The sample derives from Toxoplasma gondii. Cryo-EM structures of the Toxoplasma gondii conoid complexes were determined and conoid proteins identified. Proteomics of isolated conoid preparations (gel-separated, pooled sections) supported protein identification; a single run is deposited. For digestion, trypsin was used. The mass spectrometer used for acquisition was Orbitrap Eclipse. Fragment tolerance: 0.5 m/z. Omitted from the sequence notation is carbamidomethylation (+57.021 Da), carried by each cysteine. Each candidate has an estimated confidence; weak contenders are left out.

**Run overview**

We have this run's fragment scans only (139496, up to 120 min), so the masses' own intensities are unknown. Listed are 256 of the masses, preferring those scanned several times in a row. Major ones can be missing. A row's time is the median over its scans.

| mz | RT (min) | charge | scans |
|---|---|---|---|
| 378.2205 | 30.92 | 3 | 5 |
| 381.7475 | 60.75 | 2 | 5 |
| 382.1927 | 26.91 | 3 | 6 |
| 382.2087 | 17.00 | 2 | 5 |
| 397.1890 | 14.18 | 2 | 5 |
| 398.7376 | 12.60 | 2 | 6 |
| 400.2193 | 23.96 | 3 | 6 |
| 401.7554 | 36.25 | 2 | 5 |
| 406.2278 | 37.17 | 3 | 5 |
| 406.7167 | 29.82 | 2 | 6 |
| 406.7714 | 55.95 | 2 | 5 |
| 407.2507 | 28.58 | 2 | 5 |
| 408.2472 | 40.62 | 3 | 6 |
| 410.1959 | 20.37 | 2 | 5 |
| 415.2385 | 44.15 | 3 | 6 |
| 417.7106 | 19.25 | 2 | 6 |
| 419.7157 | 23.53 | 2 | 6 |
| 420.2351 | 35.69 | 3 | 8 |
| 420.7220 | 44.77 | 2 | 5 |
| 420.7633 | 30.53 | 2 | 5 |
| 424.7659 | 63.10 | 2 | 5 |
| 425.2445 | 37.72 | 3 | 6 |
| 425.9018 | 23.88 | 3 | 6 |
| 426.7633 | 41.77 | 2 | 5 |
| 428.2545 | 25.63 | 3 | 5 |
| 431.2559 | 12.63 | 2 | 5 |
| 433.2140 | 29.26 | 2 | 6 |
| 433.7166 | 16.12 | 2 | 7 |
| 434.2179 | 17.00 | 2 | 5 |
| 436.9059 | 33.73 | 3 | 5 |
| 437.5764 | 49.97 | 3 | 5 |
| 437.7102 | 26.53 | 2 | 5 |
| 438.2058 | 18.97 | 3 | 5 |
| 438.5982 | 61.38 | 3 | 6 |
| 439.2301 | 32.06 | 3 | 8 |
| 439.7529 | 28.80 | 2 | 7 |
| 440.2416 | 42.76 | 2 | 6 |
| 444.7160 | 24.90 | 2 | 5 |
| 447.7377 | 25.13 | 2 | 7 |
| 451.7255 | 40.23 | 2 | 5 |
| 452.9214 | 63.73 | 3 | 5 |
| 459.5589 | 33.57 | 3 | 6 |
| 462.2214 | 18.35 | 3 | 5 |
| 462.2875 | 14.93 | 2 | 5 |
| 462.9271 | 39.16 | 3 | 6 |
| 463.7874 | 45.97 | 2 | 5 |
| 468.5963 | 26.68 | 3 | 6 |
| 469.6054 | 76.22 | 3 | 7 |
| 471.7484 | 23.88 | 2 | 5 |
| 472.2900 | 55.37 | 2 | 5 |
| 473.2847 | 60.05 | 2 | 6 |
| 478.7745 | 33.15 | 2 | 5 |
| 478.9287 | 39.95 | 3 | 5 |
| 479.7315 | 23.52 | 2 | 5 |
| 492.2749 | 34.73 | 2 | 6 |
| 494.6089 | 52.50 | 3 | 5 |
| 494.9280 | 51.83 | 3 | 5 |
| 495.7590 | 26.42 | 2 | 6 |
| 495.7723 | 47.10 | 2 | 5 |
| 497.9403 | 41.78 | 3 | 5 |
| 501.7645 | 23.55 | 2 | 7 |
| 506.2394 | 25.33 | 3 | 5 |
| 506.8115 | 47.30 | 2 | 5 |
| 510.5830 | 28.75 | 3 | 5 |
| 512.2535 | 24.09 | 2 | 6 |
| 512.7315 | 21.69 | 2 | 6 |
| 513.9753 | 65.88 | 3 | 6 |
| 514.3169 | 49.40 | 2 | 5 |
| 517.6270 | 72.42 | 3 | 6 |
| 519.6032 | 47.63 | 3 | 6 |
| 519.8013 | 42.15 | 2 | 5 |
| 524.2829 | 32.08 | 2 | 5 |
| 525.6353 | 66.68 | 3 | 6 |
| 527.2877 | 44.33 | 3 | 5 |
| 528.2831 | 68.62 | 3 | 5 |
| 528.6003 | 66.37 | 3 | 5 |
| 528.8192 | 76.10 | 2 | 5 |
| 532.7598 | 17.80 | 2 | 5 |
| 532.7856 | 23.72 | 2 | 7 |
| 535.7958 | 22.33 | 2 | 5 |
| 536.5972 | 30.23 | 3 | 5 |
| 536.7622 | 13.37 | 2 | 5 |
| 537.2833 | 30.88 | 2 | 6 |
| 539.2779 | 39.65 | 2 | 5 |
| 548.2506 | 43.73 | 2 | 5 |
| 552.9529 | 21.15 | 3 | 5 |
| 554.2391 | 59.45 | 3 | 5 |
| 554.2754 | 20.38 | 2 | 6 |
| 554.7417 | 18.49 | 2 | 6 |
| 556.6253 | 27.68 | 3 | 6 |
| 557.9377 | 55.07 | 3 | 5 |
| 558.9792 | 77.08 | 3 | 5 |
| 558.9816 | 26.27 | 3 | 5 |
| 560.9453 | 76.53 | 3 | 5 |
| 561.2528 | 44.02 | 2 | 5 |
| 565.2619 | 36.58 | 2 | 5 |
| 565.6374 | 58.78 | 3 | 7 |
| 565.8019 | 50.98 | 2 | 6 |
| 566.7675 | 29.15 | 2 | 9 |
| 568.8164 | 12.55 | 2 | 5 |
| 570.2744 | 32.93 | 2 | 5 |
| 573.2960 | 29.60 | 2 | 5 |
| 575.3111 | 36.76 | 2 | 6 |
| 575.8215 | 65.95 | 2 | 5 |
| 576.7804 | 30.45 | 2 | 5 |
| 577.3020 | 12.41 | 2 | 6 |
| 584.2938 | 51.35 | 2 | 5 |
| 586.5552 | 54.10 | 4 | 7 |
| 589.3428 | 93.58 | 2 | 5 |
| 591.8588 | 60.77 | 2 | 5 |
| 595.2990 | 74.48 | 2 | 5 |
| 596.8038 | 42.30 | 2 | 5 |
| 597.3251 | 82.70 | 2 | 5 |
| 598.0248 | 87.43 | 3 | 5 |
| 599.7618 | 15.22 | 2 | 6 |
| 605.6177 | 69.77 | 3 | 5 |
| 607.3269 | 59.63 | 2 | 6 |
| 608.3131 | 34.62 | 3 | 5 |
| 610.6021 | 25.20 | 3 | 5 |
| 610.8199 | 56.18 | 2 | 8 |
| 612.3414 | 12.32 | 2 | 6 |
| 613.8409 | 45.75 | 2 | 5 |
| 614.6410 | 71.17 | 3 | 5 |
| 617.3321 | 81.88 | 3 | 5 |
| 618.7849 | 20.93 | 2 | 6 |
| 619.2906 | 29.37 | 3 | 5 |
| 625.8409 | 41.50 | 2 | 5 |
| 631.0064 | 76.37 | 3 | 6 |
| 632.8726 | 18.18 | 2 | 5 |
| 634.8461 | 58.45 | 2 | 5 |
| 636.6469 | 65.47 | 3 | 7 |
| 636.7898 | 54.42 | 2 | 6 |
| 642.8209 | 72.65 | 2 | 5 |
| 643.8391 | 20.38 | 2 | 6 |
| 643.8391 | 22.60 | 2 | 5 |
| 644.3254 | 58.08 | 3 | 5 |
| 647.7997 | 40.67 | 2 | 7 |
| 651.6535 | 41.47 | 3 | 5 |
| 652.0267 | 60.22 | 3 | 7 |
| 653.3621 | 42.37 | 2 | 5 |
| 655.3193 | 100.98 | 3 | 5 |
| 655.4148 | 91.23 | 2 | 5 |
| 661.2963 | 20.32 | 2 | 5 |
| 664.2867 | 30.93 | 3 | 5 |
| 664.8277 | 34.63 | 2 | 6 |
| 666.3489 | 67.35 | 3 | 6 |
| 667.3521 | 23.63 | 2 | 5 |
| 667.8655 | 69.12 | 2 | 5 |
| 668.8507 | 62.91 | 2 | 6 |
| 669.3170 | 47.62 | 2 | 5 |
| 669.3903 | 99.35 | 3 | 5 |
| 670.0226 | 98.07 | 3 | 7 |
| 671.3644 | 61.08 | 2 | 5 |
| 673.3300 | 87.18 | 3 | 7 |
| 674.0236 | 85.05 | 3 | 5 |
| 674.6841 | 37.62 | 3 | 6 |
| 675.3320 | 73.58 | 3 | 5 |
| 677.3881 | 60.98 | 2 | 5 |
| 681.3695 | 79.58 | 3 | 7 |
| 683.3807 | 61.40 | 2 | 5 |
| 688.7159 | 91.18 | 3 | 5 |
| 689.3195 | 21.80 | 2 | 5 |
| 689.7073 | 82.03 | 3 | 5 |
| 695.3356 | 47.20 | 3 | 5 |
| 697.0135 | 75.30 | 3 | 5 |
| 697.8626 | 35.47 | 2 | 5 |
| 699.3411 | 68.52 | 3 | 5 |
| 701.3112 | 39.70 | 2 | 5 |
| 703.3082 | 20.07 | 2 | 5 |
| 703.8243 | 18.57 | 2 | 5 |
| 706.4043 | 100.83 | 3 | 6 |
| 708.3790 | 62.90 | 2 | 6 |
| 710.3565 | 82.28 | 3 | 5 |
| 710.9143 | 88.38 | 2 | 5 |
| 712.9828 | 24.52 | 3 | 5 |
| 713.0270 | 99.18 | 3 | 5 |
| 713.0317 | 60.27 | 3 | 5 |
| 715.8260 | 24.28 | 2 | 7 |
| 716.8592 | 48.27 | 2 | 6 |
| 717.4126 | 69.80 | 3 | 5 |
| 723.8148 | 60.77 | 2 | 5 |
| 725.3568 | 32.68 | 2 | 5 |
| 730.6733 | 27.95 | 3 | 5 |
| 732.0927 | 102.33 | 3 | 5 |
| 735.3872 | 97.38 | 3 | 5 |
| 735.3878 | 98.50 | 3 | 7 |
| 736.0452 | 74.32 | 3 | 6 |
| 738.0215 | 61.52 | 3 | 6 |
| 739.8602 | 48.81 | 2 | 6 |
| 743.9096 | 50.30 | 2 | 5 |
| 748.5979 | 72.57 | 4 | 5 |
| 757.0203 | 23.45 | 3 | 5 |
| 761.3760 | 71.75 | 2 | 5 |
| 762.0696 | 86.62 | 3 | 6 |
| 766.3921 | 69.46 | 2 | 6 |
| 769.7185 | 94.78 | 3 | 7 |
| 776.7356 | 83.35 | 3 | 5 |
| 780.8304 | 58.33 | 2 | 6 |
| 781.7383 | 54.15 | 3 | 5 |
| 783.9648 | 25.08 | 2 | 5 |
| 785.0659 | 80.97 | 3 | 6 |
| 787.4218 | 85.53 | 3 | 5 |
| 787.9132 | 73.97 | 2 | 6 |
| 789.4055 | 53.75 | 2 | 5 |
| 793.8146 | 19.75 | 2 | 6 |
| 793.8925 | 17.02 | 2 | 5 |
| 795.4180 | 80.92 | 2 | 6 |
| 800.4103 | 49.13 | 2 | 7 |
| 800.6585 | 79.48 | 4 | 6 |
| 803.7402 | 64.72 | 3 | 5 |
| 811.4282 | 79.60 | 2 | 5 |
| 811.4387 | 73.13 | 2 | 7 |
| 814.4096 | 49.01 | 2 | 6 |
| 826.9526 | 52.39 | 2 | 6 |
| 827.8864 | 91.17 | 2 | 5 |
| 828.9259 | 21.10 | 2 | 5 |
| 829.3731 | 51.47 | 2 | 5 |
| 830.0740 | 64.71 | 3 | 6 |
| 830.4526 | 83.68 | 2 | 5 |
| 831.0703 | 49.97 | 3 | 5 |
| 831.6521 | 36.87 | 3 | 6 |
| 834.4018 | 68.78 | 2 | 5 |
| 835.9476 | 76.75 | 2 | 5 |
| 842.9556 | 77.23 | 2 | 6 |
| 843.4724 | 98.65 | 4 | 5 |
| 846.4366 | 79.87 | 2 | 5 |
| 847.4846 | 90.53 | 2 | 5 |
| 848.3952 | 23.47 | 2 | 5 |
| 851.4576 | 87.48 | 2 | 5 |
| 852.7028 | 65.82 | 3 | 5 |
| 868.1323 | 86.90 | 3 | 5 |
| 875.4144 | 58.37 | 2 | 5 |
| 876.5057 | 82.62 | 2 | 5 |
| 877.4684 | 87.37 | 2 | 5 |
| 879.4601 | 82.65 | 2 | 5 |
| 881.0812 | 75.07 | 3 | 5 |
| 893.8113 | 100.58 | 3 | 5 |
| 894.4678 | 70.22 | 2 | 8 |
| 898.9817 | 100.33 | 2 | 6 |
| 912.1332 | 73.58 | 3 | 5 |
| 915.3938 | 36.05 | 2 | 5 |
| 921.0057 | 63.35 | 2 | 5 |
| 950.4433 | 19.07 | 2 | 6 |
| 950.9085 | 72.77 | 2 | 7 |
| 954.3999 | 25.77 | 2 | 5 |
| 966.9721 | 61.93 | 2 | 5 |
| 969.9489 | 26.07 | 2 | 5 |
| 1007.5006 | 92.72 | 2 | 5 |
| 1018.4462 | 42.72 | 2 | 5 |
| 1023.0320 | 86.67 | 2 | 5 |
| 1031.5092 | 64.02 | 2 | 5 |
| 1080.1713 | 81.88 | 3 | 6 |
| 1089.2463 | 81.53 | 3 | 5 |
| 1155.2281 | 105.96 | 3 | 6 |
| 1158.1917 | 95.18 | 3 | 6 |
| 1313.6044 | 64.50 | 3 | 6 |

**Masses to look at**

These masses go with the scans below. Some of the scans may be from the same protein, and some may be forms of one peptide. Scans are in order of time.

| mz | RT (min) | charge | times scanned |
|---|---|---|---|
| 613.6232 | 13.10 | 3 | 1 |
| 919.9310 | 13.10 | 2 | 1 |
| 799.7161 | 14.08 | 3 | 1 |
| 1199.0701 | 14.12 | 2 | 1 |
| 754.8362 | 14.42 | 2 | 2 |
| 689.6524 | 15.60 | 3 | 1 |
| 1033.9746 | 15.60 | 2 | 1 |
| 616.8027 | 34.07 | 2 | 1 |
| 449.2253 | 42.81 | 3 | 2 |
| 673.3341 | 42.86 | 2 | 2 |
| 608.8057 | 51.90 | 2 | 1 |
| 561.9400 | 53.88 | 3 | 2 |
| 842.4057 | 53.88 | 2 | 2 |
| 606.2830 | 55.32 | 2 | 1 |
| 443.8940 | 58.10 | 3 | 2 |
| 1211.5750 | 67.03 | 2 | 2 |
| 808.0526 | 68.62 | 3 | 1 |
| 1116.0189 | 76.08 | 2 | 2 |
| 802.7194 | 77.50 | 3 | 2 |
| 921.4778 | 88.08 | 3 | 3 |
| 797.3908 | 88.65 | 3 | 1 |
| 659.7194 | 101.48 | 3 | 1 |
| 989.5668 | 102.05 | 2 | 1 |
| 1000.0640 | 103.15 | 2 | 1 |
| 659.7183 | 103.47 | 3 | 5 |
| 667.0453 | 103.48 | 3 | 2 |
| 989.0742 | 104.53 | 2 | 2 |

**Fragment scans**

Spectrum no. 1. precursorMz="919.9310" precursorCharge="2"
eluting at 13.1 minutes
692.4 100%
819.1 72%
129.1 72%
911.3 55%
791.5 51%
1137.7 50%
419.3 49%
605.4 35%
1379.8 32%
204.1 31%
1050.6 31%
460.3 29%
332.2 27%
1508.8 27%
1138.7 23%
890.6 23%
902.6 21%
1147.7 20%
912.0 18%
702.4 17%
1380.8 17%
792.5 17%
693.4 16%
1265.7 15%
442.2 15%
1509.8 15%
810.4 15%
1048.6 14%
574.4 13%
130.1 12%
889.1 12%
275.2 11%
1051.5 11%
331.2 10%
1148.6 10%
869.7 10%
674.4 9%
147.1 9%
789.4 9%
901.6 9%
Call: TTKENQSCVVSGESGAGK
ID confidence: 0.99
Source protein: Myosin H (TGME49_243250, A0A125YQD4)
Peak assignments:
129.1 y1-H2O
147.1 y1
204.1 y2
275.2 y3
331.2 b3
332.2 y4
419.3 y5
442.2 b4-H2O
460.3 b4
574.4 b5
605.4 y7
674.4 a6 or y8-H2O
692.4 y8
693.4 y8 isotope
702.4 b6
789.4 b7
791.5 y9
792.5 y9 isotope
819.1 y16++
869.7 y17++
890.6 y10
911.3 precursor-H2O++
1048.6 b9
1050.6 y11
1051.5 y11 isotope
1137.7 y12
1138.7 y12 isotope
1147.7 b10
1148.6 b10 isotope
1265.7 y13
1379.8 y14
1380.8 y14 isotope
1508.8 y15
1509.8 y15 isotope

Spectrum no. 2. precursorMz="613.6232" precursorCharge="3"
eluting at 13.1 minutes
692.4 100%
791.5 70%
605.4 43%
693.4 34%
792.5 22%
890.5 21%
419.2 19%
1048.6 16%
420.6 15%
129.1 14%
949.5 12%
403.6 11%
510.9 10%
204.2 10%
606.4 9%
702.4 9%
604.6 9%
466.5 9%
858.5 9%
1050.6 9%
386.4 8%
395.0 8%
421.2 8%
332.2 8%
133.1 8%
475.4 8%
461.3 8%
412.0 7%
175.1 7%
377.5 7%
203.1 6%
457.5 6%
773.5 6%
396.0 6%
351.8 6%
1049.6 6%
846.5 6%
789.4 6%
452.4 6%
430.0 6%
The same neutral mass as scan 1, at another charge and at about the same time. Recurring here: that scan's y2, y4, y5, y7, y8, y9, y10 and y11.
Call: TTKENQSCVVSGESGAGK
ID confidence: 0.99
Source protein: Myosin H (TGME49_243250, A0A125YQD4)
Peak assignments:
129.1 y1-H2O or y3-H2O++
175.1 a2
203.1 b2
204.2 y2
332.2 y4
351.8 b6++
386.4 b7-H2O++
419.2 y5
475.4 b8++
605.4 y7
606.4 y7 isotope
692.4 y8
693.4 y8 isotope
702.4 b6
773.5 y9-H2O
789.4 b7
791.5 y9
792.5 y9 isotope
890.5 y10
949.5 b8
1048.6 b9
1049.6 b9 isotope
1050.6 y11

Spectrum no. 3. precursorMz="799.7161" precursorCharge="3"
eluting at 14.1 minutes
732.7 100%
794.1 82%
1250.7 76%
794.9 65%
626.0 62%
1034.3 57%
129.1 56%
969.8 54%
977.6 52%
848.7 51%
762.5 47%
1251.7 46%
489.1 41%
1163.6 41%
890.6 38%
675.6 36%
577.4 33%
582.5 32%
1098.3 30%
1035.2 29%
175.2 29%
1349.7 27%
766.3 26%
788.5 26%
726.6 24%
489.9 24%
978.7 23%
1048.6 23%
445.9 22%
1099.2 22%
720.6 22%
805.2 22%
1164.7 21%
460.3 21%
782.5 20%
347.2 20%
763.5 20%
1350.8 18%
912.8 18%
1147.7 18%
Against scan 2, this peptide measures about 558.28 Da heavier. The peaks in common include that scan's b9. Shifted by that mass: that scan's y2 to 762.5 (y7 here), y4 to 890.6 (y9 here), y5 to 977.6 (y10 here), y7 to 1163.6 (y12 here), y8 to 1250.7 (y13 here).
Call: TTKENQSCVVSGESGAGKTETAR
ID confidence: 0.99
Source protein: Myosin H (TGME49_243250, A0A125YQD4)
Peak assignments:
175.2 y1
347.2 y3
445.9 y9++
460.3 b4
577.4 y5
582.5 y12++
626.0 y13++
675.6 y14++
732.7 y21+++
762.5 y7
763.5 y7 isotope
766.3 y22+++
794.1 precursor-H2O+++
805.2 y16++
848.7 y17++
890.6 y9
912.8 y18++
969.8 y19++
977.6 y10
978.7 y10 isotope
1034.3 y20++
1048.6 b9
1098.3 y21++
1147.7 b10
1163.6 y12
1164.7 y12 isotope
1250.7 y13
1251.7 y13 isotope
1349.7 y14
1350.8 y14 isotope

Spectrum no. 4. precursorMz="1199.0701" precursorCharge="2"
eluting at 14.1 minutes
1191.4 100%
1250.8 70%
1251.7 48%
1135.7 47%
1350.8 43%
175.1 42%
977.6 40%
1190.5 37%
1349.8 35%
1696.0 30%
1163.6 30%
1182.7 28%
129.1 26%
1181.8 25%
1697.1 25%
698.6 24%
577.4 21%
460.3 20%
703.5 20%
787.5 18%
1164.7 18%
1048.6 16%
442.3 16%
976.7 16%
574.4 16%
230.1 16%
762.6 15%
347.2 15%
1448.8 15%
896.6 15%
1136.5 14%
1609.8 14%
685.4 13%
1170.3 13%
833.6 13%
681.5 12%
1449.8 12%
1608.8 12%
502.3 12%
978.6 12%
Same neutral mass as scan 3, at another charge and at about the same time. The peaks in common include that scan's b9, y3, y5, y7, y10, y12, y13 and y14.
Call: TTKENQSCVVSGESGAGKTETAR
ID confidence: 0.99
Source protein: Myosin H (TGME49_243250, A0A125YQD4)
Peak assignments:
175.1 y1 or a2
347.2 y3
442.3 b4-H2O
460.3 b4
574.4 b5
577.4 y5
685.4 b6-NH3
762.6 y7
833.6 y8
977.6 y10
978.6 y10 isotope
1048.6 b9
1163.6 y12
1164.7 y12 isotope
1190.5 precursor-H2O++
1250.8 y13
1251.7 y13 isotope
1349.8 y14
1448.8 y15
1449.8 y15 isotope
1608.8 y16
1609.8 y16 isotope
1696.0 y17
1697.1 y17 isotope

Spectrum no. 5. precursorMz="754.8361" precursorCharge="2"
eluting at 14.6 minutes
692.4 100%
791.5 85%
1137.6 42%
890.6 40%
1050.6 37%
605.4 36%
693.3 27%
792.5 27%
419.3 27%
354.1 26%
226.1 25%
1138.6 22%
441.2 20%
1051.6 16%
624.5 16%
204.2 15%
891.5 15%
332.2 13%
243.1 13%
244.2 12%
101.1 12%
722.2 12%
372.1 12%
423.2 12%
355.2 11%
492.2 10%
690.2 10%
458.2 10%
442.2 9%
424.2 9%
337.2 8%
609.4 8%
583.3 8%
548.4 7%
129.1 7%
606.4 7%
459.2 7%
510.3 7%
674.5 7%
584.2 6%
Relative to scan 1, the neutral mass is about 330.19 Da lighter. The peaks in common include that scan's y4, y5, y7, y8, y9, y10, y11 and y12. Shifted by that mass: that scan's b5 to 244.2 (b2 here), b6 to 372.1 (b3 here).
Call: ENQSCVVSGESGAGK
ID confidence: 0.99
Source protein: Myosin H (TGME49_243250, A0A125YQD4)
Peak assignments:
129.1 y1-H2O
204.2 y2
226.1 b2-H2O
244.2 b2
332.2 y4
354.1 b3-H2O
372.1 b3
419.3 y5
441.2 b4-H2O
548.4 y6
605.4 y7
606.4 y7 isotope
624.5 y13-H2O++
674.5 y8-H2O
692.4 y8
693.3 y8 isotope
791.5 y9
792.5 y9 isotope
890.6 y10
891.5 y10 isotope
1050.6 y11
1051.6 y11 isotope
1137.6 y12
1138.6 y12 isotope

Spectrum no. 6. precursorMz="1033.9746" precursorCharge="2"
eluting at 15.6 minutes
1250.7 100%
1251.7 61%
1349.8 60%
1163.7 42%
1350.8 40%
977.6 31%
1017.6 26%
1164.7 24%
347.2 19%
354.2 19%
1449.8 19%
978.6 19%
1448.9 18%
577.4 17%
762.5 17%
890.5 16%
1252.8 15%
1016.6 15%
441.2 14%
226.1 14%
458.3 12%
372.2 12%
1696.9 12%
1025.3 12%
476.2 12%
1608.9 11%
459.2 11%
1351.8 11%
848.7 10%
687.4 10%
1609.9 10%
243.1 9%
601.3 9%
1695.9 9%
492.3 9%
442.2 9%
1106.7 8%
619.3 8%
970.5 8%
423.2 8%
Relative to scan 4, the neutral mass is about 330.19 Da lighter. Recurring here: scan 4's y7, y10, y12, y13, y14, y15, y16 and y17.
Call: ENQSCVVSGESGAGKTETAR
ID confidence: 0.99
Source protein: Myosin H (TGME49_243250, A0A125YQD4)
Peak assignments:
226.1 b2-H2O
347.2 y3
354.2 b3-H2O
372.2 b3
441.2 b4-H2O
458.3 y4-H2O
476.2 y4
577.4 y5
601.3 b5-H2O
619.3 b5
687.4 y6-H2O
762.5 y7
848.7 y17++
890.5 y9
977.6 y10
978.6 y10 isotope
1025.3 precursor-H2O++
1106.7 y11
1163.7 y12
1164.7 y12 isotope
1250.7 y13
1251.7 y13 isotope
1349.8 y14
1350.8 y14 isotope
1448.9 y15
1449.8 y15 isotope
1608.9 y16
1609.9 y16 isotope
1695.9 y17

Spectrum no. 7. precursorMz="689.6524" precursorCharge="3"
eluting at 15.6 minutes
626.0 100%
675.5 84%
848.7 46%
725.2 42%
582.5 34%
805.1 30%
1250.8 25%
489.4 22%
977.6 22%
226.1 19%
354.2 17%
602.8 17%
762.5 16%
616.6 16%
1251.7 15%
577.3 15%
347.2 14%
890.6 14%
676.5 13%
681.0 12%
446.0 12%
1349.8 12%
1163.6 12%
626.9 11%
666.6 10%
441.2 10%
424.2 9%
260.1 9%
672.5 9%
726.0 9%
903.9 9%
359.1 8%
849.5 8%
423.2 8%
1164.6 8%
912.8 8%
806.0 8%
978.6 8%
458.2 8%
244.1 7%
Same neutral mass as scan 6, at another charge and at about the same time. The peaks in common include that scan's y5, y7, y9, y10, y12, y13, y14 and y17++.
Call: ENQSCVVSGESGAGKTETAR
ID confidence: 0.99
Source protein: Myosin H (TGME49_243250, A0A125YQD4)
Peak assignments:
226.1 b2-H2O
244.1 b2
347.2 y3
354.2 b3-H2O
441.2 b4-H2O
446.0 y9++
458.2 y4-H2O
489.4 y10++
577.3 y5
582.5 y12++
626.0 y13++
666.6 y14-H2O++
675.5 y14++
725.2 y15++
762.5 y7
805.1 y16++
848.7 y17++
890.6 y9
912.8 y18++
977.6 y10
978.6 y10 isotope
1163.6 y12
1164.6 y12 isotope
1250.8 y13
1251.7 y13 isotope
1349.8 y14

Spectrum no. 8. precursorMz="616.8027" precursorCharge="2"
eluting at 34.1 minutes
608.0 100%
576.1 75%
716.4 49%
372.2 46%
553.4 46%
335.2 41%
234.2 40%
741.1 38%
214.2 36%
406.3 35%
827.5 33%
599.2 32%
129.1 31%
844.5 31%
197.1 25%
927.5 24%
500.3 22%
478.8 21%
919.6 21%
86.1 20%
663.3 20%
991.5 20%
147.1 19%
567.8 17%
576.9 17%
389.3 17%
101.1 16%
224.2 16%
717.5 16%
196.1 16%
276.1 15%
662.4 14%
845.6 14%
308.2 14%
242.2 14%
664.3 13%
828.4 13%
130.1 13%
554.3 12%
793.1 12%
Call: QLM[Oxidation]QYFATSK
ID confidence: 0.99
Source protein: Myosin H (TGME49_243250, A0A125YQD4)
Peak assignments:
86.1 immonium L/I
101.1 a1
129.1 y1-H2O
147.1 y1
214.2 a2
224.2 b2-H2O
234.2 y2
242.2 b2
335.2 y3
372.2 b3-NH3
389.3 b3
406.3 y4
500.3 b4-NH3
553.4 y5
554.3 y5 isotope
608.0 precursor-H2O++
662.4 b5-H2O
663.3 b5-NH3
716.4 y6
717.5 y6 isotope
827.5 b6
828.4 b6 isotope
844.5 y7
845.6 y7 isotope
991.5 y8

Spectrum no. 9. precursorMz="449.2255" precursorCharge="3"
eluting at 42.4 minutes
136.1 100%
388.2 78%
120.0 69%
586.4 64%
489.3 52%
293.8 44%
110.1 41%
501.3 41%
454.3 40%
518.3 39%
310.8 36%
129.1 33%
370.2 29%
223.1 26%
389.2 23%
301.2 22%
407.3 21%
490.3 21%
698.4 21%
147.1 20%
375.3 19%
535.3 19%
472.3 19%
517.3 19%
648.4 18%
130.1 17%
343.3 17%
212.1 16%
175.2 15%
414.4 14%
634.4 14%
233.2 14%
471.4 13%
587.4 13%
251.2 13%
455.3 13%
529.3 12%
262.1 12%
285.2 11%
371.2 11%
Call: SYHIFYQM[Oxidation]IK
ID confidence: 0.99
Source protein: Myosin H (TGME49_243250, A0A125YQD4)
Peak assignments:
110.1 immonium H
120.0 immonium F
129.1 y1-H2O
136.1 immonium Y
147.1 y1
223.1 a2
233.2 b2-H2O
251.2 b2
370.2 b3-H2O
388.2 b3
389.2 b3 isotope
407.3 y3
501.3 b4
517.3 y4-H2O
518.3 y4-NH3
535.3 y4
648.4 b5
698.4 y5

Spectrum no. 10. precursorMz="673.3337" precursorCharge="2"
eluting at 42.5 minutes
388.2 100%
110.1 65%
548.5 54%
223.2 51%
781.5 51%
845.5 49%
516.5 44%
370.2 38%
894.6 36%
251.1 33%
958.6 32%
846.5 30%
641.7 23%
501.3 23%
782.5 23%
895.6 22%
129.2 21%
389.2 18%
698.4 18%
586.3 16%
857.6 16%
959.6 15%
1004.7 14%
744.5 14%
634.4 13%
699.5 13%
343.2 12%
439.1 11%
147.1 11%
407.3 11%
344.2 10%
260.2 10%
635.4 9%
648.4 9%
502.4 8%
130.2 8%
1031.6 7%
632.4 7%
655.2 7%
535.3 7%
Same neutral mass as scan 9, at another charge and at about the same time. Recurring here: that scan's b2, b3, b4, b5, y1, y3, y4 and y5.
Call: SYHIFYQM[Oxidation]IK
ID confidence: 0.99
Source protein: Myosin H (TGME49_243250, A0A125YQD4)
Peak assignments:
110.1 immonium H
129.2 y1-H2O
147.1 y1
223.2 a2
251.1 b2
260.2 y2
370.2 b3-H2O
388.2 b3
407.3 y3
501.3 b4
502.4 b4 isotope
535.3 y4
548.5 y8++
648.4 b5
698.4 y5
845.5 y6
846.5 y6 isotope
958.6 y7
959.6 y7 isotope

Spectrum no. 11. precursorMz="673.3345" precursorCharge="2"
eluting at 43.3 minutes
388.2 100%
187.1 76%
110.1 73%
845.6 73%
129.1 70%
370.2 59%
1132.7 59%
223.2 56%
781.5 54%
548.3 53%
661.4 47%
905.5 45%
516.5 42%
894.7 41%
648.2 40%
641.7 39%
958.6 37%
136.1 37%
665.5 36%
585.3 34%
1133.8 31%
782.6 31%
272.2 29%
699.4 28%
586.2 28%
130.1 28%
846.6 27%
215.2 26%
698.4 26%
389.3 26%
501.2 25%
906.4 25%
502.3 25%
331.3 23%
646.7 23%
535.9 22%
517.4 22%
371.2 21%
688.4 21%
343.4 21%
The same neutral mass as scan 9, at another charge. Recurring here: scan 9's b3, b4, b5 and y5.
Call: SYHIFYQM[Oxidation]IK
ID confidence: 0.90
Source protein: Myosin H (TGME49_243250, A0A125YQD4)
Peak assignments:
110.1 immonium H
129.1 y1-H2O
136.1 immonium Y
223.2 a2
370.2 b3-H2O
371.2 b3-H2O isotope
388.2 b3
501.2 b4
548.3 y8++
648.2 b5
698.4 y5
845.6 y6
846.6 y6 isotope
958.6 y7

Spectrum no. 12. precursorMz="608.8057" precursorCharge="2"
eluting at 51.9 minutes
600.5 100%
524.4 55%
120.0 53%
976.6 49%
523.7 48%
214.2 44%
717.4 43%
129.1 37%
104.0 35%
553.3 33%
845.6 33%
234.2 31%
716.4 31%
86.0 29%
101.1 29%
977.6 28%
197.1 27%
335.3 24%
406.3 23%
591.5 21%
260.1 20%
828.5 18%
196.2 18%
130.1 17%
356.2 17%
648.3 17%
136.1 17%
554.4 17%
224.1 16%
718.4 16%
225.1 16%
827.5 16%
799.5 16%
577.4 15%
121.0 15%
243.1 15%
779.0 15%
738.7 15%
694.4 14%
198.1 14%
Against scan 8, this peptide measures about 15.99 Da lighter. The peaks in common include that scan's y2, y3, y4, y5 and y6.
Call: QLMQYFATSK
ID confidence: 0.99
Source protein: Myosin H (TGME49_243250, A0A125YQD4)
Peak assignments:
86.0 immonium L/I
101.1 a1
104.0 immonium M
120.0 immonium F
129.1 y1-H2O
136.1 immonium Y
214.2 a2
224.1 b2-H2O
234.2 y2
335.3 y3
356.2 b3-NH3
406.3 y4
553.3 y5
716.4 y6

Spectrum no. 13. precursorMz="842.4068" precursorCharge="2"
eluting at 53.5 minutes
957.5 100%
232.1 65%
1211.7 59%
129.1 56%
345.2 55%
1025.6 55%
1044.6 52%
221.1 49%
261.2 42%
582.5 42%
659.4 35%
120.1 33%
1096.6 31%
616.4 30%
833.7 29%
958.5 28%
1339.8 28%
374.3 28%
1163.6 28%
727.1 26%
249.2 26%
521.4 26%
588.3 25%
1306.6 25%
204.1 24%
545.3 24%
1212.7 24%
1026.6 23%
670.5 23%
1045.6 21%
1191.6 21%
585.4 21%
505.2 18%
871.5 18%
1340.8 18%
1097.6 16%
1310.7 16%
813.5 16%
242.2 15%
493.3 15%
Call: CALKDAPDYEFLNK
ID confidence: 0.99
Source protein: Myosin H (TGME49_243250, A0A125YQD4)
Peak assignments:
120.1 immonium F
129.1 y1-H2O
204.1 a2
232.1 b2
261.2 y2
345.2 b3
374.3 y3
521.4 y4
582.5 b10++
588.3 b5
659.4 b6
670.5 y11++
727.1 y12++
813.5 y6
833.7 precursor-H2O++
871.5 b8
1025.6 y8
1026.6 y8 isotope
1096.6 y9
1097.6 y9 isotope
1163.6 b10
1211.7 y10
1212.7 y10 isotope
1310.7 b11
1339.8 y11
1340.8 y11 isotope

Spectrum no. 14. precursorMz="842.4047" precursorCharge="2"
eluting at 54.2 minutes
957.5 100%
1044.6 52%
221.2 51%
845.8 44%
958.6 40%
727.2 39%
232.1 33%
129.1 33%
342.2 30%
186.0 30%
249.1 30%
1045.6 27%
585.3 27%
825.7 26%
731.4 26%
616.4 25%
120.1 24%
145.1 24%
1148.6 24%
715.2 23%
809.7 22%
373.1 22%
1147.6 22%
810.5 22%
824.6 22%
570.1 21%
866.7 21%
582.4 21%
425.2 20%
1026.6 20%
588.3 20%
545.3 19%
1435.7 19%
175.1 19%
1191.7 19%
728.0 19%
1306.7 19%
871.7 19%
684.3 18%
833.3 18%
The same precursor as scan 13. The peaks in common include that scan's b2, b5, b10++ and y12++.
Call: CALKDAPDYEFLNK
ID confidence: 0.90
Source protein: Myosin H (TGME49_243250, A0A125YQD4)
Peak assignments:
120.1 immonium F
129.1 y1-H2O
232.1 b2
570.1 b5-H2O
582.4 b10++
588.3 b5
727.2 y12++
833.3 precursor-H2O++
1435.7 y12-NH3

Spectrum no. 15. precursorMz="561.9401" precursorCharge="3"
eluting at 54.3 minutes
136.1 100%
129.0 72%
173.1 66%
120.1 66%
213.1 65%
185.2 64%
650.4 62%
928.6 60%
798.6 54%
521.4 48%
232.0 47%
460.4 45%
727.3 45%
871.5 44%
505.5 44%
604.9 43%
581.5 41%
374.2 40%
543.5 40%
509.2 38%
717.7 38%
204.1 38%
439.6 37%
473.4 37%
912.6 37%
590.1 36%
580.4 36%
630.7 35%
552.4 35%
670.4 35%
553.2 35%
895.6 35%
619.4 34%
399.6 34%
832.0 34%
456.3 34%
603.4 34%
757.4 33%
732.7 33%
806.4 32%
Same neutral mass as scan 13, at another charge. Shared peaks include that scan's b2, b8, y3, y4, y11++ and y12++.
Call: CALKDAPDYEFLNK
ID confidence: 0.99
Source protein: Myosin H (TGME49_243250, A0A125YQD4)
Peak assignments:
120.1 immonium F
136.1 immonium Y
204.1 a2
232.0 b2
374.2 y3
473.4 b4
521.4 y4
650.4 y5
670.4 y11++
727.3 y12++
871.5 b8
928.6 y7

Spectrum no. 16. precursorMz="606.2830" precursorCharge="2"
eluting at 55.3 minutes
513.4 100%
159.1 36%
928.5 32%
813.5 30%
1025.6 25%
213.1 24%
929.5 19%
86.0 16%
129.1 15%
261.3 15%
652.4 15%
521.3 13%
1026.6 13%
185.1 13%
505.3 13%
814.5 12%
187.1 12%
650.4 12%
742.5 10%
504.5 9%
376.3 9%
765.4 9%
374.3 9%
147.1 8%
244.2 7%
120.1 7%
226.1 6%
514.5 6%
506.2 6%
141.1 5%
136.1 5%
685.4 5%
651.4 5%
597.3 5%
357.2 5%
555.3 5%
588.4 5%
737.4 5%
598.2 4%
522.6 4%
Compared with scan 15, the neutral mass is about 472.25 Da lighter. The peaks in common include that scan's y3, y4, y5 and y7.
Call: DAPDYEFLNK
ID confidence: 0.99
Source protein: Myosin H (TGME49_243250, A0A125YQD4)
Peak assignments:
86.0 immonium L/I
120.1 immonium F
129.1 y1-H2O
136.1 immonium Y
147.1 y1
159.1 a2
187.1 b2
244.2 y2-NH3
261.3 y2
357.2 y3-NH3
374.3 y3
504.5 y8-H2O++ or y4-NH3
513.4 y8++
521.3 y4
597.3 precursor-H2O++
650.4 y5
651.4 y5 isotope
813.5 y6
814.5 y6 isotope
928.5 y7
929.5 y7 isotope
1025.6 y8
1026.6 y8 isotope

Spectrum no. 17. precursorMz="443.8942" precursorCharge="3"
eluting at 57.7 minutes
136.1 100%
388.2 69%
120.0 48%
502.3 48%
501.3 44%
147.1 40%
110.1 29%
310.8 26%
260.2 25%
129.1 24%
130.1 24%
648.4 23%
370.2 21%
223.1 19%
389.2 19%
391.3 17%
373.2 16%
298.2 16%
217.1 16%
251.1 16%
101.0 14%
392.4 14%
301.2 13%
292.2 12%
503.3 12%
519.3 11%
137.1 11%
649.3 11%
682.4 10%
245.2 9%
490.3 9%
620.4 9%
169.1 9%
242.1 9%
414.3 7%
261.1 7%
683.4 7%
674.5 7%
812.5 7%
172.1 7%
Compared with scan 10, the neutral mass is about 15.99 Da lighter. Recurring here: that scan's b2, b3, b4, b5, y1 and y2. Moved by the same mass: that scan's y3 to 391.3, y4 to 519.3, y5 to 682.4.
Call: SYHIFYQMIK
ID confidence: 0.99
Source protein: Myosin H (TGME49_243250, A0A125YQD4)
Peak assignments:
110.1 immonium H
120.0 immonium F
129.1 y1-H2O
136.1 immonium Y
147.1 y1
223.1 a2
242.1 y2-H2O or b4-H2O++
251.1 b2
260.2 y2
370.2 b3-H2O
388.2 b3
389.2 b3 isotope
391.3 y3
501.3 b4
502.3 y4-NH3
503.3 y4-NH3 isotope
519.3 y4
648.4 b5
649.3 b5 isotope
682.4 y5
812.5 y6-NH3

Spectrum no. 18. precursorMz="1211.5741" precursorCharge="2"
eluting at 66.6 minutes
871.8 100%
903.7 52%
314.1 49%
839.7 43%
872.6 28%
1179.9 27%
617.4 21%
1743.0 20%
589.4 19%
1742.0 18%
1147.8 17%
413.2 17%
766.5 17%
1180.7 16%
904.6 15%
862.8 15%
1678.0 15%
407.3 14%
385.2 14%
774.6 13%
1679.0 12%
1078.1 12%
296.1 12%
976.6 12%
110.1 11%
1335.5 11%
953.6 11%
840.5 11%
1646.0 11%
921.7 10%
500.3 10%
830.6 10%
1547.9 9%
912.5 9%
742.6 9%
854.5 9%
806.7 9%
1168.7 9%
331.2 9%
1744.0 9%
Call: GFPTDVPPHTYAVAQTAM[Oxidation]DM[Oxidation]LK
ID confidence: 0.60
Source protein: Myosin H (TGME49_243250, A0A125YQD4), if the peptide is right
Peak assignments:
110.1 immonium H
385.2 b4-H2O
407.3 y3
500.3 b5-H2O
589.4 a6
617.4 b6
806.7 y14++
903.7 y16++

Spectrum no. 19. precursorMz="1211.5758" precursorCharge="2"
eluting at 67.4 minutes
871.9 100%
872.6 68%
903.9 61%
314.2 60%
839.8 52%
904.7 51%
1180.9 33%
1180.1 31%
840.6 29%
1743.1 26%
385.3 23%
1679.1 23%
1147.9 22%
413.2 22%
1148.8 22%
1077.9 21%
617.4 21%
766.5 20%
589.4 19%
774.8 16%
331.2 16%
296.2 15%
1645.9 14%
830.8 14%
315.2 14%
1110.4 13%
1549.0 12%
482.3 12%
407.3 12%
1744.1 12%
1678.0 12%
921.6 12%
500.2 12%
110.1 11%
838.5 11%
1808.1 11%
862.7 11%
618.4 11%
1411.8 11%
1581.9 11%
Call: GFPTDVPPHTYAVAQTAM[Oxidation]DM[Oxidation]LK
ID confidence: 0.60
Source protein: Myosin H (TGME49_243250, A0A125YQD4), if the peptide is right
Peak assignments:
110.1 immonium H
385.3 b4-H2O
407.3 y3
500.2 b5-H2O
589.4 a6
617.4 b6
618.4 b6 isotope
903.9 y16++
1581.9 b15

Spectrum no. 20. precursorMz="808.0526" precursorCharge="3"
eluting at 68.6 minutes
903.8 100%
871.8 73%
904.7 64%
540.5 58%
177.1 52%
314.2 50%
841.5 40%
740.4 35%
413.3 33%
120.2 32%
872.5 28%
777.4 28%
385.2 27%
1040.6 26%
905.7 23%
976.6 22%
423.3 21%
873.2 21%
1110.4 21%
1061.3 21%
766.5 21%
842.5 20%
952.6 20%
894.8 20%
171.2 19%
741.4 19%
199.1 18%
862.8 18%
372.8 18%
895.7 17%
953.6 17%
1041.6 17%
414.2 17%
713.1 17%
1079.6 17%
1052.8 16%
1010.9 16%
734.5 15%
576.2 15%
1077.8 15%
Call: GFPTDVPPHTYAVAQTAM[Oxidation]DM[Oxidation]LK
ID confidence: 0.90
Source protein: Myosin H (TGME49_243250, A0A125YQD4)
Peak assignments:
120.2 immonium F
177.1 a2
385.2 b4-H2O
740.4 y6
741.4 y6 isotope
841.5 y7
842.5 y7 isotope
903.8 y16++
1010.9 y18++
1040.6 y9
1041.6 y9 isotope
1061.3 y19++

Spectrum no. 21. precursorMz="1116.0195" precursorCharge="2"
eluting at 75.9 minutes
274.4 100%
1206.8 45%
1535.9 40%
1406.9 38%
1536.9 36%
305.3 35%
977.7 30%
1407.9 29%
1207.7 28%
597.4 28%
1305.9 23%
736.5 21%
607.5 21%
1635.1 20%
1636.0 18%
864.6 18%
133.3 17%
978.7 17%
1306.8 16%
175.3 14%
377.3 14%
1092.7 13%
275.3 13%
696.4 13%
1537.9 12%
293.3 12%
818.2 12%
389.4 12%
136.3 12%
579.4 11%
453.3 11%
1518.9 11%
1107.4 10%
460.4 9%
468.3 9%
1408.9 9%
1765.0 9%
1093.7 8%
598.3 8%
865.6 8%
Call: SGCYEVETVNDLKEFADVR
ID confidence: 0.99
Source protein: Myosin H (TGME49_243250, A0A125YQD4)
Peak assignments:
136.3 immonium Y
175.3 y1
274.4 y2
305.3 b3
389.4 y3
460.4 y4
468.3 b4
579.4 b5-H2O
597.4 b5
598.3 b5 isotope
607.5 y5
696.4 b6
736.5 y6
818.2 y14++
864.6 y7
865.6 y7 isotope
977.7 y8
978.7 y8 isotope
1092.7 y9
1093.7 y9 isotope
1107.4 precursor-H2O++
1206.8 y10
1207.7 y10 isotope
1305.9 y11
1306.8 y11 isotope
1406.9 y12
1407.9 y12 isotope
1518.9 y13-NH3
1535.9 y13
1536.9 y13 isotope
1635.1 y14
1636.0 y14 isotope

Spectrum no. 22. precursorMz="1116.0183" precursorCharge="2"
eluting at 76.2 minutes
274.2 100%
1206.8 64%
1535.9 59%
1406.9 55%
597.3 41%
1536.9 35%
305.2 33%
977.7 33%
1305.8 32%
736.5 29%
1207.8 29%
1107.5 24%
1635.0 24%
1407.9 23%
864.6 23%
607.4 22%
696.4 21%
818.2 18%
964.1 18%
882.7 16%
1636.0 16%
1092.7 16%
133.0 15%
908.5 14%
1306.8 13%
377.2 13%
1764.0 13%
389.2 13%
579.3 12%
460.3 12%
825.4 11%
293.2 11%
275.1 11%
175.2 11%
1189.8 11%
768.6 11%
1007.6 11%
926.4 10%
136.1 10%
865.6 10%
The same precursor as scan 21 and at about the same time. Recurring here: scan 21's y8, y9, y10, y11, y12, y13, y14 and y14++.
Call: SGCYEVETVNDLKEFADVR
ID confidence: 0.99
Source protein: Myosin H (TGME49_243250, A0A125YQD4)
Peak assignments:
136.1 immonium Y
175.2 y1
274.2 y2
305.2 b3
389.2 y3
460.3 y4
579.3 b5-H2O
597.3 b5
607.4 y5
696.4 b6
736.5 y6
768.6 y13++
818.2 y14++
825.4 b7
864.6 y7
865.6 y7 isotope
882.7 y15++
908.5 b8-H2O
926.4 b8
964.1 y16++
977.7 y8
1007.6 b9-H2O
1092.7 y9
1107.5 precursor-H2O++
1189.8 y10-NH3
1206.8 y10
1207.8 y10 isotope
1305.8 y11
1306.8 y11 isotope
1406.9 y12
1407.9 y12 isotope
1535.9 y13
1536.9 y13 isotope
1635.0 y14
1636.0 y14 isotope
1764.0 y15

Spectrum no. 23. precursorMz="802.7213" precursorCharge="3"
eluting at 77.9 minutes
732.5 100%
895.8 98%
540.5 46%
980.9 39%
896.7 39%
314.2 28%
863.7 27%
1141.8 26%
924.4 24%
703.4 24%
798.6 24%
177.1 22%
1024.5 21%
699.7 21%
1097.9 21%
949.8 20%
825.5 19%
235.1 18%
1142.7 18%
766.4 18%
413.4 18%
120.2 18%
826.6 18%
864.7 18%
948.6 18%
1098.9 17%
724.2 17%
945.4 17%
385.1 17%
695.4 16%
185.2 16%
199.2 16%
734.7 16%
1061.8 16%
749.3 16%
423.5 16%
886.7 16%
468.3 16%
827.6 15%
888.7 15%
Call: GFPTDVPPHTYAVAQTAM[Oxidation]DMLK
ID confidence: 0.50
Competing matches: GFPTDVPPHTYAVAQTAMDM[Oxidation]LK (prob. 0.40)
Same sequence; the site is what is uncertain.
Source protein: Myosin H (TGME49_243250, A0A125YQD4)
Peak assignments (best match):
120.2 immonium F
177.1 a2
385.1 b4-H2O
413.4 y7++
724.2 y6
798.6 y14++
825.5 y7
886.7 y16-H2O++
895.8 y16++
945.4 y17++
948.6 b9
1024.5 y9

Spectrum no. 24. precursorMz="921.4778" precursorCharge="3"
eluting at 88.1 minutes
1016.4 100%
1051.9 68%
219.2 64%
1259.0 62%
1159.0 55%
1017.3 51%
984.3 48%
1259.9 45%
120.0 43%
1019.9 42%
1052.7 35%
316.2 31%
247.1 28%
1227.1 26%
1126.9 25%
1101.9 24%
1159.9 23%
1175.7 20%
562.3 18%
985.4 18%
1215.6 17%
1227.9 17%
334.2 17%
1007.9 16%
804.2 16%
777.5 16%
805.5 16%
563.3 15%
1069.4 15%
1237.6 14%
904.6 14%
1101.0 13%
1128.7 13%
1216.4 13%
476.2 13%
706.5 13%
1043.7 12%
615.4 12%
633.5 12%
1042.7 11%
Call: FVSLDVAPTGGIHGGIISNYM[Oxidation]LELSR
ID confidence: 0.90
Source protein: Myosin H (TGME49_243250, A0A125YQD4)
Peak assignments:
120.0 immonium F
219.2 a2
247.1 b2
316.2 b3-H2O
334.2 b3
562.3 b5
633.5 a6
706.5 y12++
1016.4 y19++
1042.7 y20-H2O++
1051.9 y20++
1101.0 y21++
1128.7 y9
1159.0 y22++
1215.6 y23++
1259.0 y24++

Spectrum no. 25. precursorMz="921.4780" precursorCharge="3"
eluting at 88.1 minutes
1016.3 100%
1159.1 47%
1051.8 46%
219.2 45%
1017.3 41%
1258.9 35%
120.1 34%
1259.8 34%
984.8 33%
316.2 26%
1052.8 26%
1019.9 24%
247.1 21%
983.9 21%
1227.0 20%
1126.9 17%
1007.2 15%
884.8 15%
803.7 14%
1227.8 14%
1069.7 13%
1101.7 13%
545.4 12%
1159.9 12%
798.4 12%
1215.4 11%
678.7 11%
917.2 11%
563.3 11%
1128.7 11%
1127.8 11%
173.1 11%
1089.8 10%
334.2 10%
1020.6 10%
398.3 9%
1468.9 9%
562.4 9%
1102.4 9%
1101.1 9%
Same precursor as scan 24 and at about the same time. The peaks in common include that scan's b3, b5, y9, y19++, y20++, y21++, y23++ and y24++.
Call: FVSLDVAPTGGIHGGIISNYM[Oxidation]LELSR
ID confidence: 0.90
Source protein: Myosin H (TGME49_243250, A0A125YQD4)
Peak assignments:
120.1 immonium F
219.2 a2
247.1 b2
316.2 b3-H2O
334.2 b3
562.4 b5
803.7 y14++
917.2 y17++
1007.2 y19-H2O++
1016.3 y19++
1051.8 y20++
1101.1 y21++
1128.7 y9
1215.4 y23++
1258.9 y24++
1468.9 y13

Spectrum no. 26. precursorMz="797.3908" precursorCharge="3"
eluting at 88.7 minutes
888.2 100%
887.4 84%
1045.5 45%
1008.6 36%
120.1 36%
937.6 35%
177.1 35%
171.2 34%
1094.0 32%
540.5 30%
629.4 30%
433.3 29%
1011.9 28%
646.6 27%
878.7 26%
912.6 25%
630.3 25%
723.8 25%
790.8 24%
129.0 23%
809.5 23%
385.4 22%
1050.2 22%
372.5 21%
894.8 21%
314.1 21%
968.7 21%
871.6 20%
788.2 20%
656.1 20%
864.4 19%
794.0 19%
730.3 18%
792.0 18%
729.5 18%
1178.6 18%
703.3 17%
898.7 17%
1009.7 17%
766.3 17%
Against scan 20, this peptide measures about 31.99 Da lighter. Shifted by that mass, divided by the ion's charge: that scan's y7 to 809.5, y9 to 1008.6, y16++ to 887.4, y19++ to 1045.5.
Call: GFPTDVPPHTYAVAQTAMDMLK
ID confidence: 0.90
Source protein: Myosin H (TGME49_243250, A0A125YQD4)
Peak assignments:
120.1 immonium F
177.1 a2
385.4 b4-H2O
729.5 y20+++
790.8 y14++
809.5 y7
878.7 y16-H2O++
887.4 y16++
937.6 y8
1008.6 y9
1009.7 y9 isotope
1045.5 y19++
1178.6 y11

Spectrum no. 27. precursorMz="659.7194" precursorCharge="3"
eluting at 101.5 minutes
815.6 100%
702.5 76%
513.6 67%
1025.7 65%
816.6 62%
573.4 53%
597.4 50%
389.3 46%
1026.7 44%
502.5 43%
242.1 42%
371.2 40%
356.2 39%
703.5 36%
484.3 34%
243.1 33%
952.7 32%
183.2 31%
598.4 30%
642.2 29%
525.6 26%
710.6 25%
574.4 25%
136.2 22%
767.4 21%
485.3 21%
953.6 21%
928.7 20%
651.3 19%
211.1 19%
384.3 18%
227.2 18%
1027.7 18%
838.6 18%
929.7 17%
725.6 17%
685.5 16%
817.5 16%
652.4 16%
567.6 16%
Call: IQEIILGANPLLEAIGNAK
ID confidence: 0.99
Source protein: Myosin H (TGME49_243250, A0A125YQD4)
Peak assignments:
242.1 b2
371.2 b3
389.3 y4
484.3 b4
502.5 y5
513.6 y10++
525.6 b10++
573.4 y6
574.4 y6 isotope
597.4 b5
685.5 y7-NH3
702.5 y7
703.5 y7 isotope
710.6 b6
767.4 b7
815.6 y8
816.6 y8 isotope
838.6 b8
928.7 y9
952.7 b9
953.6 b9 isotope
1025.7 y10
1026.7 y10 isotope

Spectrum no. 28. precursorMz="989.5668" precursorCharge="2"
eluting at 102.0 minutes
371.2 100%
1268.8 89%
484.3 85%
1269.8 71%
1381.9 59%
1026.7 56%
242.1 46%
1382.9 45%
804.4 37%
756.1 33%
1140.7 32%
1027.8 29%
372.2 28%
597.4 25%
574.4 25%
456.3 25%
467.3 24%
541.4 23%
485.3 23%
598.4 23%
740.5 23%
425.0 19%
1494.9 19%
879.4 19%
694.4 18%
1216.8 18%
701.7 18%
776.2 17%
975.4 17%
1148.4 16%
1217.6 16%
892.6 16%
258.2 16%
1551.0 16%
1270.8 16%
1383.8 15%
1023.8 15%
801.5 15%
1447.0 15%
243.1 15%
Relative to scan 27, the neutral mass is about 0.98 Da heavier. Shared peaks include that scan's b2, b3, b4 and b5.
Call: IQEIILGANPLLEAIGN[Deamidated]AK
ID confidence: 0.75
Source protein: Myosin H (TGME49_243250, A0A125YQD4), if the peptide is right
Peak assignments:
242.1 b2
371.2 b3
456.3 a4
467.3 b4-NH3
484.3 b4
574.4 y6
597.4 b5
804.4 y16++
1026.7 y10
1027.8 y10 isotope
1140.7 y11
1268.8 y13
1269.8 y13 isotope
1381.9 y14
1382.9 y14 isotope
1494.9 y15

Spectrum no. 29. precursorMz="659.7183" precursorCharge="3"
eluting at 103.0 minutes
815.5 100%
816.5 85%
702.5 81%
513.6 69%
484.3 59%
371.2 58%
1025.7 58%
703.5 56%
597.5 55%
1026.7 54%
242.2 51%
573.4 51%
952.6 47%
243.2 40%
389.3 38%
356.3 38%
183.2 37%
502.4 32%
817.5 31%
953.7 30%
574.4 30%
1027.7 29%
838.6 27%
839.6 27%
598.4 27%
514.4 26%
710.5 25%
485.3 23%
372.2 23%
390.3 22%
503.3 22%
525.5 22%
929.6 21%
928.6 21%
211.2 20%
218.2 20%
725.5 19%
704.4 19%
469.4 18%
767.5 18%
The same precursor as scan 27. Recurring here: that scan's y4, y5, y6, y7, y8, y9, y10 and y10++.
Call: IQEIILGANPLLEAIGNAK
ID confidence: 0.99
Source protein: Myosin H (TGME49_243250, A0A125YQD4)
Peak assignments:
218.2 y2
242.2 b2
371.2 b3
389.3 y4
484.3 b4
485.3 b4 isotope
502.4 y5
513.6 y10++
525.5 b10++
573.4 y6
597.5 b5
598.4 b5 isotope
702.5 y7
710.5 b6
767.5 b7
815.5 y8
838.6 b8
928.6 y9
952.6 b9
953.7 b9 isotope
1025.7 y10

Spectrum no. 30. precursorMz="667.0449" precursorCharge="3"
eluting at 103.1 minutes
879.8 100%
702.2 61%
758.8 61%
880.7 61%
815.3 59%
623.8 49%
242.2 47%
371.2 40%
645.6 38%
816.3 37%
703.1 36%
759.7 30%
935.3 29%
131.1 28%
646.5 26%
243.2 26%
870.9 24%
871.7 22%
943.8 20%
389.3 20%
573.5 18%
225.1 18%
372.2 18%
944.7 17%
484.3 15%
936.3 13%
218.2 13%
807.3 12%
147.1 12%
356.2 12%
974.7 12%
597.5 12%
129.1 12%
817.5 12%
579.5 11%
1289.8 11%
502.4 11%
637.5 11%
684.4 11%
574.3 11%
Compared with scan 27, the neutral mass is about 21.98 Da heavier. Recurring here: scan 27's b2, b3, b4, b5, y4 and y5.
Call: IQEIILGANPLLEAIGNAK and a sodium ion in place of a proton (+21.982 Da), position not fixed by the fragments
ID confidence: 0.90
Source protein: Myosin H (TGME49_243250, A0A125YQD4)
Peak assignments:
129.1 y1-H2O
147.1 y1
218.2 y2
225.1 b2-NH3
242.2 b2
371.2 b3
389.3 y4
484.3 b4
502.4 y5
579.5 b5-H2O
597.5 b5
645.6 y13++
702.2 y14++
758.8 y15++
815.3 y16++
879.8 y17++
943.8 y18++
1289.8 y13

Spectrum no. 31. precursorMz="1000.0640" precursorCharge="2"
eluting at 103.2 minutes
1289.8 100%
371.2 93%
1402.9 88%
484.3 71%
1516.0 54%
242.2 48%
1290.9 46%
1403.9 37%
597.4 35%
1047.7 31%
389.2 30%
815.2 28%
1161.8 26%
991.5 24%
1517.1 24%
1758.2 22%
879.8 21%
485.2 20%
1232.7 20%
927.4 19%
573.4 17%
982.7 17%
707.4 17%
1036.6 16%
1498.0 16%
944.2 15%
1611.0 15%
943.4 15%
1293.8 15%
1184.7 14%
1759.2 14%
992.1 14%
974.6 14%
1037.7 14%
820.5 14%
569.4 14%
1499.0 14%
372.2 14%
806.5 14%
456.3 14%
The same neutral mass as scan 30, in a different charge state and at about the same time. Recurring here: that scan's b2, b3, b4, b5, y4, y13, y16++ and y17++.
Call: IQEIILGANPLLEAIGNAK plus a sodium ion in place of a proton (+21.982 Da), site not determined
ID confidence: 0.90
Source protein: Myosin H (TGME49_243250, A0A125YQD4)
Peak assignments:
242.2 b2
371.2 b3
372.2 b3 isotope
389.2 y4
456.3 a4
484.3 b4
485.2 b4 isotope
569.4 a5
573.4 y6
597.4 b5
707.4 y7-NH3
815.2 y16++
820.5 b8-H2O or y8-NH3
879.8 y17++
991.5 precursor-H2O++
1047.7 y10
1161.8 y11
1232.7 y12
1289.8 y13
1290.9 y13 isotope
1402.9 y14
1403.9 y14 isotope
1498.0 b14
1499.0 b14 isotope
1516.0 y15
1517.1 y15 isotope
1611.0 b15
1758.2 y17
1759.2 y17 isotope

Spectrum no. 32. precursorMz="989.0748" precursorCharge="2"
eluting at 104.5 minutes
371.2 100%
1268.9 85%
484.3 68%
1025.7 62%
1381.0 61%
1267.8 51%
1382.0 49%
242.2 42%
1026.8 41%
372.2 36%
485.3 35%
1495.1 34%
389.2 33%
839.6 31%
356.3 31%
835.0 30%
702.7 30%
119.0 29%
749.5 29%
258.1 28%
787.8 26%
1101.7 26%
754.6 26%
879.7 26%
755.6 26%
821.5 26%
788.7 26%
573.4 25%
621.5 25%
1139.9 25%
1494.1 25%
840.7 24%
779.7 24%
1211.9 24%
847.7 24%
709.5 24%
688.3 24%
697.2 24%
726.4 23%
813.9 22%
The same neutral mass as scan 27, in a different charge state, but 3 min later. Shared peaks include that scan's b2, b3, b4, y4, y6 and y10.
Call: IQEIILGANPLLEAIGNAK
ID confidence: 0.99
Source protein: Myosin H (TGME49_243250, A0A125YQD4)
Peak assignments:
242.2 b2
371.2 b3
372.2 b3 isotope
389.2 y4
484.3 b4
573.4 y6
749.5 b7-H2O
821.5 b8-NH3
1025.7 y10
1026.8 y10 isotope
1139.9 y11
1267.8 y13
1381.0 y14
1382.0 y14 isotope
1494.1 y15

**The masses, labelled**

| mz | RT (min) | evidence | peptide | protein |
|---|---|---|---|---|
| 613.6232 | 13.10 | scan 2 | TTKENQSCVVSGESGAGK | Myosin H (A0A125YQD4) |
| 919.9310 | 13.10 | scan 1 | TTKENQSCVVSGESGAGK | Myosin H (A0A125YQD4) |
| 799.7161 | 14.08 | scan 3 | TTKENQSCVVSGESGAGKTETAR | Myosin H (A0A125YQD4) |
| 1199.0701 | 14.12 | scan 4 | TTKENQSCVVSGESGAGKTETAR | Myosin H (A0A125YQD4) |
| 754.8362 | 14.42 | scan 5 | ENQSCVVSGESGAGK | Myosin H (A0A125YQD4) |
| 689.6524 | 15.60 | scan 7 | ENQSCVVSGESGAGKTETAR | Myosin H (A0A125YQD4) |
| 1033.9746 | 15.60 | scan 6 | ENQSCVVSGESGAGKTETAR | Myosin H (A0A125YQD4) |
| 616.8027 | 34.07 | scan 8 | QLM[Oxidation]QYFATSK | Myosin H (A0A125YQD4) |
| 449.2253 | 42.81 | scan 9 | SYHIFYQM[Oxidation]IK | Myosin H (A0A125YQD4) |
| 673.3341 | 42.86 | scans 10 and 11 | SYHIFYQM[Oxidation]IK | Myosin H (A0A125YQD4) |
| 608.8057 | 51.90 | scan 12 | QLMQYFATSK | Myosin H (A0A125YQD4) |
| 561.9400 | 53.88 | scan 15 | CALKDAPDYEFLNK | Myosin H (A0A125YQD4) |
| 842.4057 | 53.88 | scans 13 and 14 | CALKDAPDYEFLNK | Myosin H (A0A125YQD4) |
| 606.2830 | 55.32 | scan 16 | DAPDYEFLNK | Myosin H (A0A125YQD4) |
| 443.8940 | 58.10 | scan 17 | SYHIFYQMIK | Myosin H (A0A125YQD4) |
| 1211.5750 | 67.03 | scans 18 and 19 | GFPTDVPPHTYAVAQTAM[Oxidation]DM[Oxidation]LK (uncertain) | Myosin H (A0A125YQD4), if the peptide is right |
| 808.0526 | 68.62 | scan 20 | GFPTDVPPHTYAVAQTAM[Oxidation]DM[Oxidation]LK | Myosin H (A0A125YQD4) |
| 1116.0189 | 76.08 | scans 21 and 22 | SGCYEVETVNDLKEFADVR | Myosin H (A0A125YQD4) |
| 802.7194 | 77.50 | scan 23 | GFPTDVPPHTYAVAQTAM[Oxidation]DMLK (site uncertain) | Myosin H (A0A125YQD4) |
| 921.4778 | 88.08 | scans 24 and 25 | FVSLDVAPTGGIHGGIISNYM[Oxidation]LELSR | Myosin H (A0A125YQD4) |
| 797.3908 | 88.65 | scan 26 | GFPTDVPPHTYAVAQTAMDMLK | Myosin H (A0A125YQD4) |
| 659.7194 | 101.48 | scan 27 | IQEIILGANPLLEAIGNAK | Myosin H (A0A125YQD4) |
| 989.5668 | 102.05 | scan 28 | IQEIILGANPLLEAIGN[Deamidated]AK (uncertain) | Myosin H (A0A125YQD4), if the peptide is right |
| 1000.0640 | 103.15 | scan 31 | IQEIILGANPLLEAIGNAK with a sodium ion in place of a proton (+21.982 Da) (unlocalised) | Myosin H (A0A125YQD4) |
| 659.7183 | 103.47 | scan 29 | IQEIILGANPLLEAIGNAK | Myosin H (A0A125YQD4) |
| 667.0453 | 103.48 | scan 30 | IQEIILGANPLLEAIGNAK + a sodium ion in place of a proton (+21.982 Da) (site open) | Myosin H (A0A125YQD4) |
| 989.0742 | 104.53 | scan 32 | IQEIILGANPLLEAIGNAK | Myosin H (A0A125YQD4) |

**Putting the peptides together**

- Scans 1, 2, 3, 4, 5, 6, 7, 8, 9, 10, 11, 12, 13, 14, 15, 16, 17, 20, 21, 22, 23, 24, 25, 26, 27, 29, 30, 31 and 32: 12 peptides of Myosin H (TGME49_243250, A0A125YQD4). These scans cover residues 149-203, 211-229, 242-267, 277-286 and 296-328 of its 1513 residues. Scans 18, 19 and 28 may belong here too.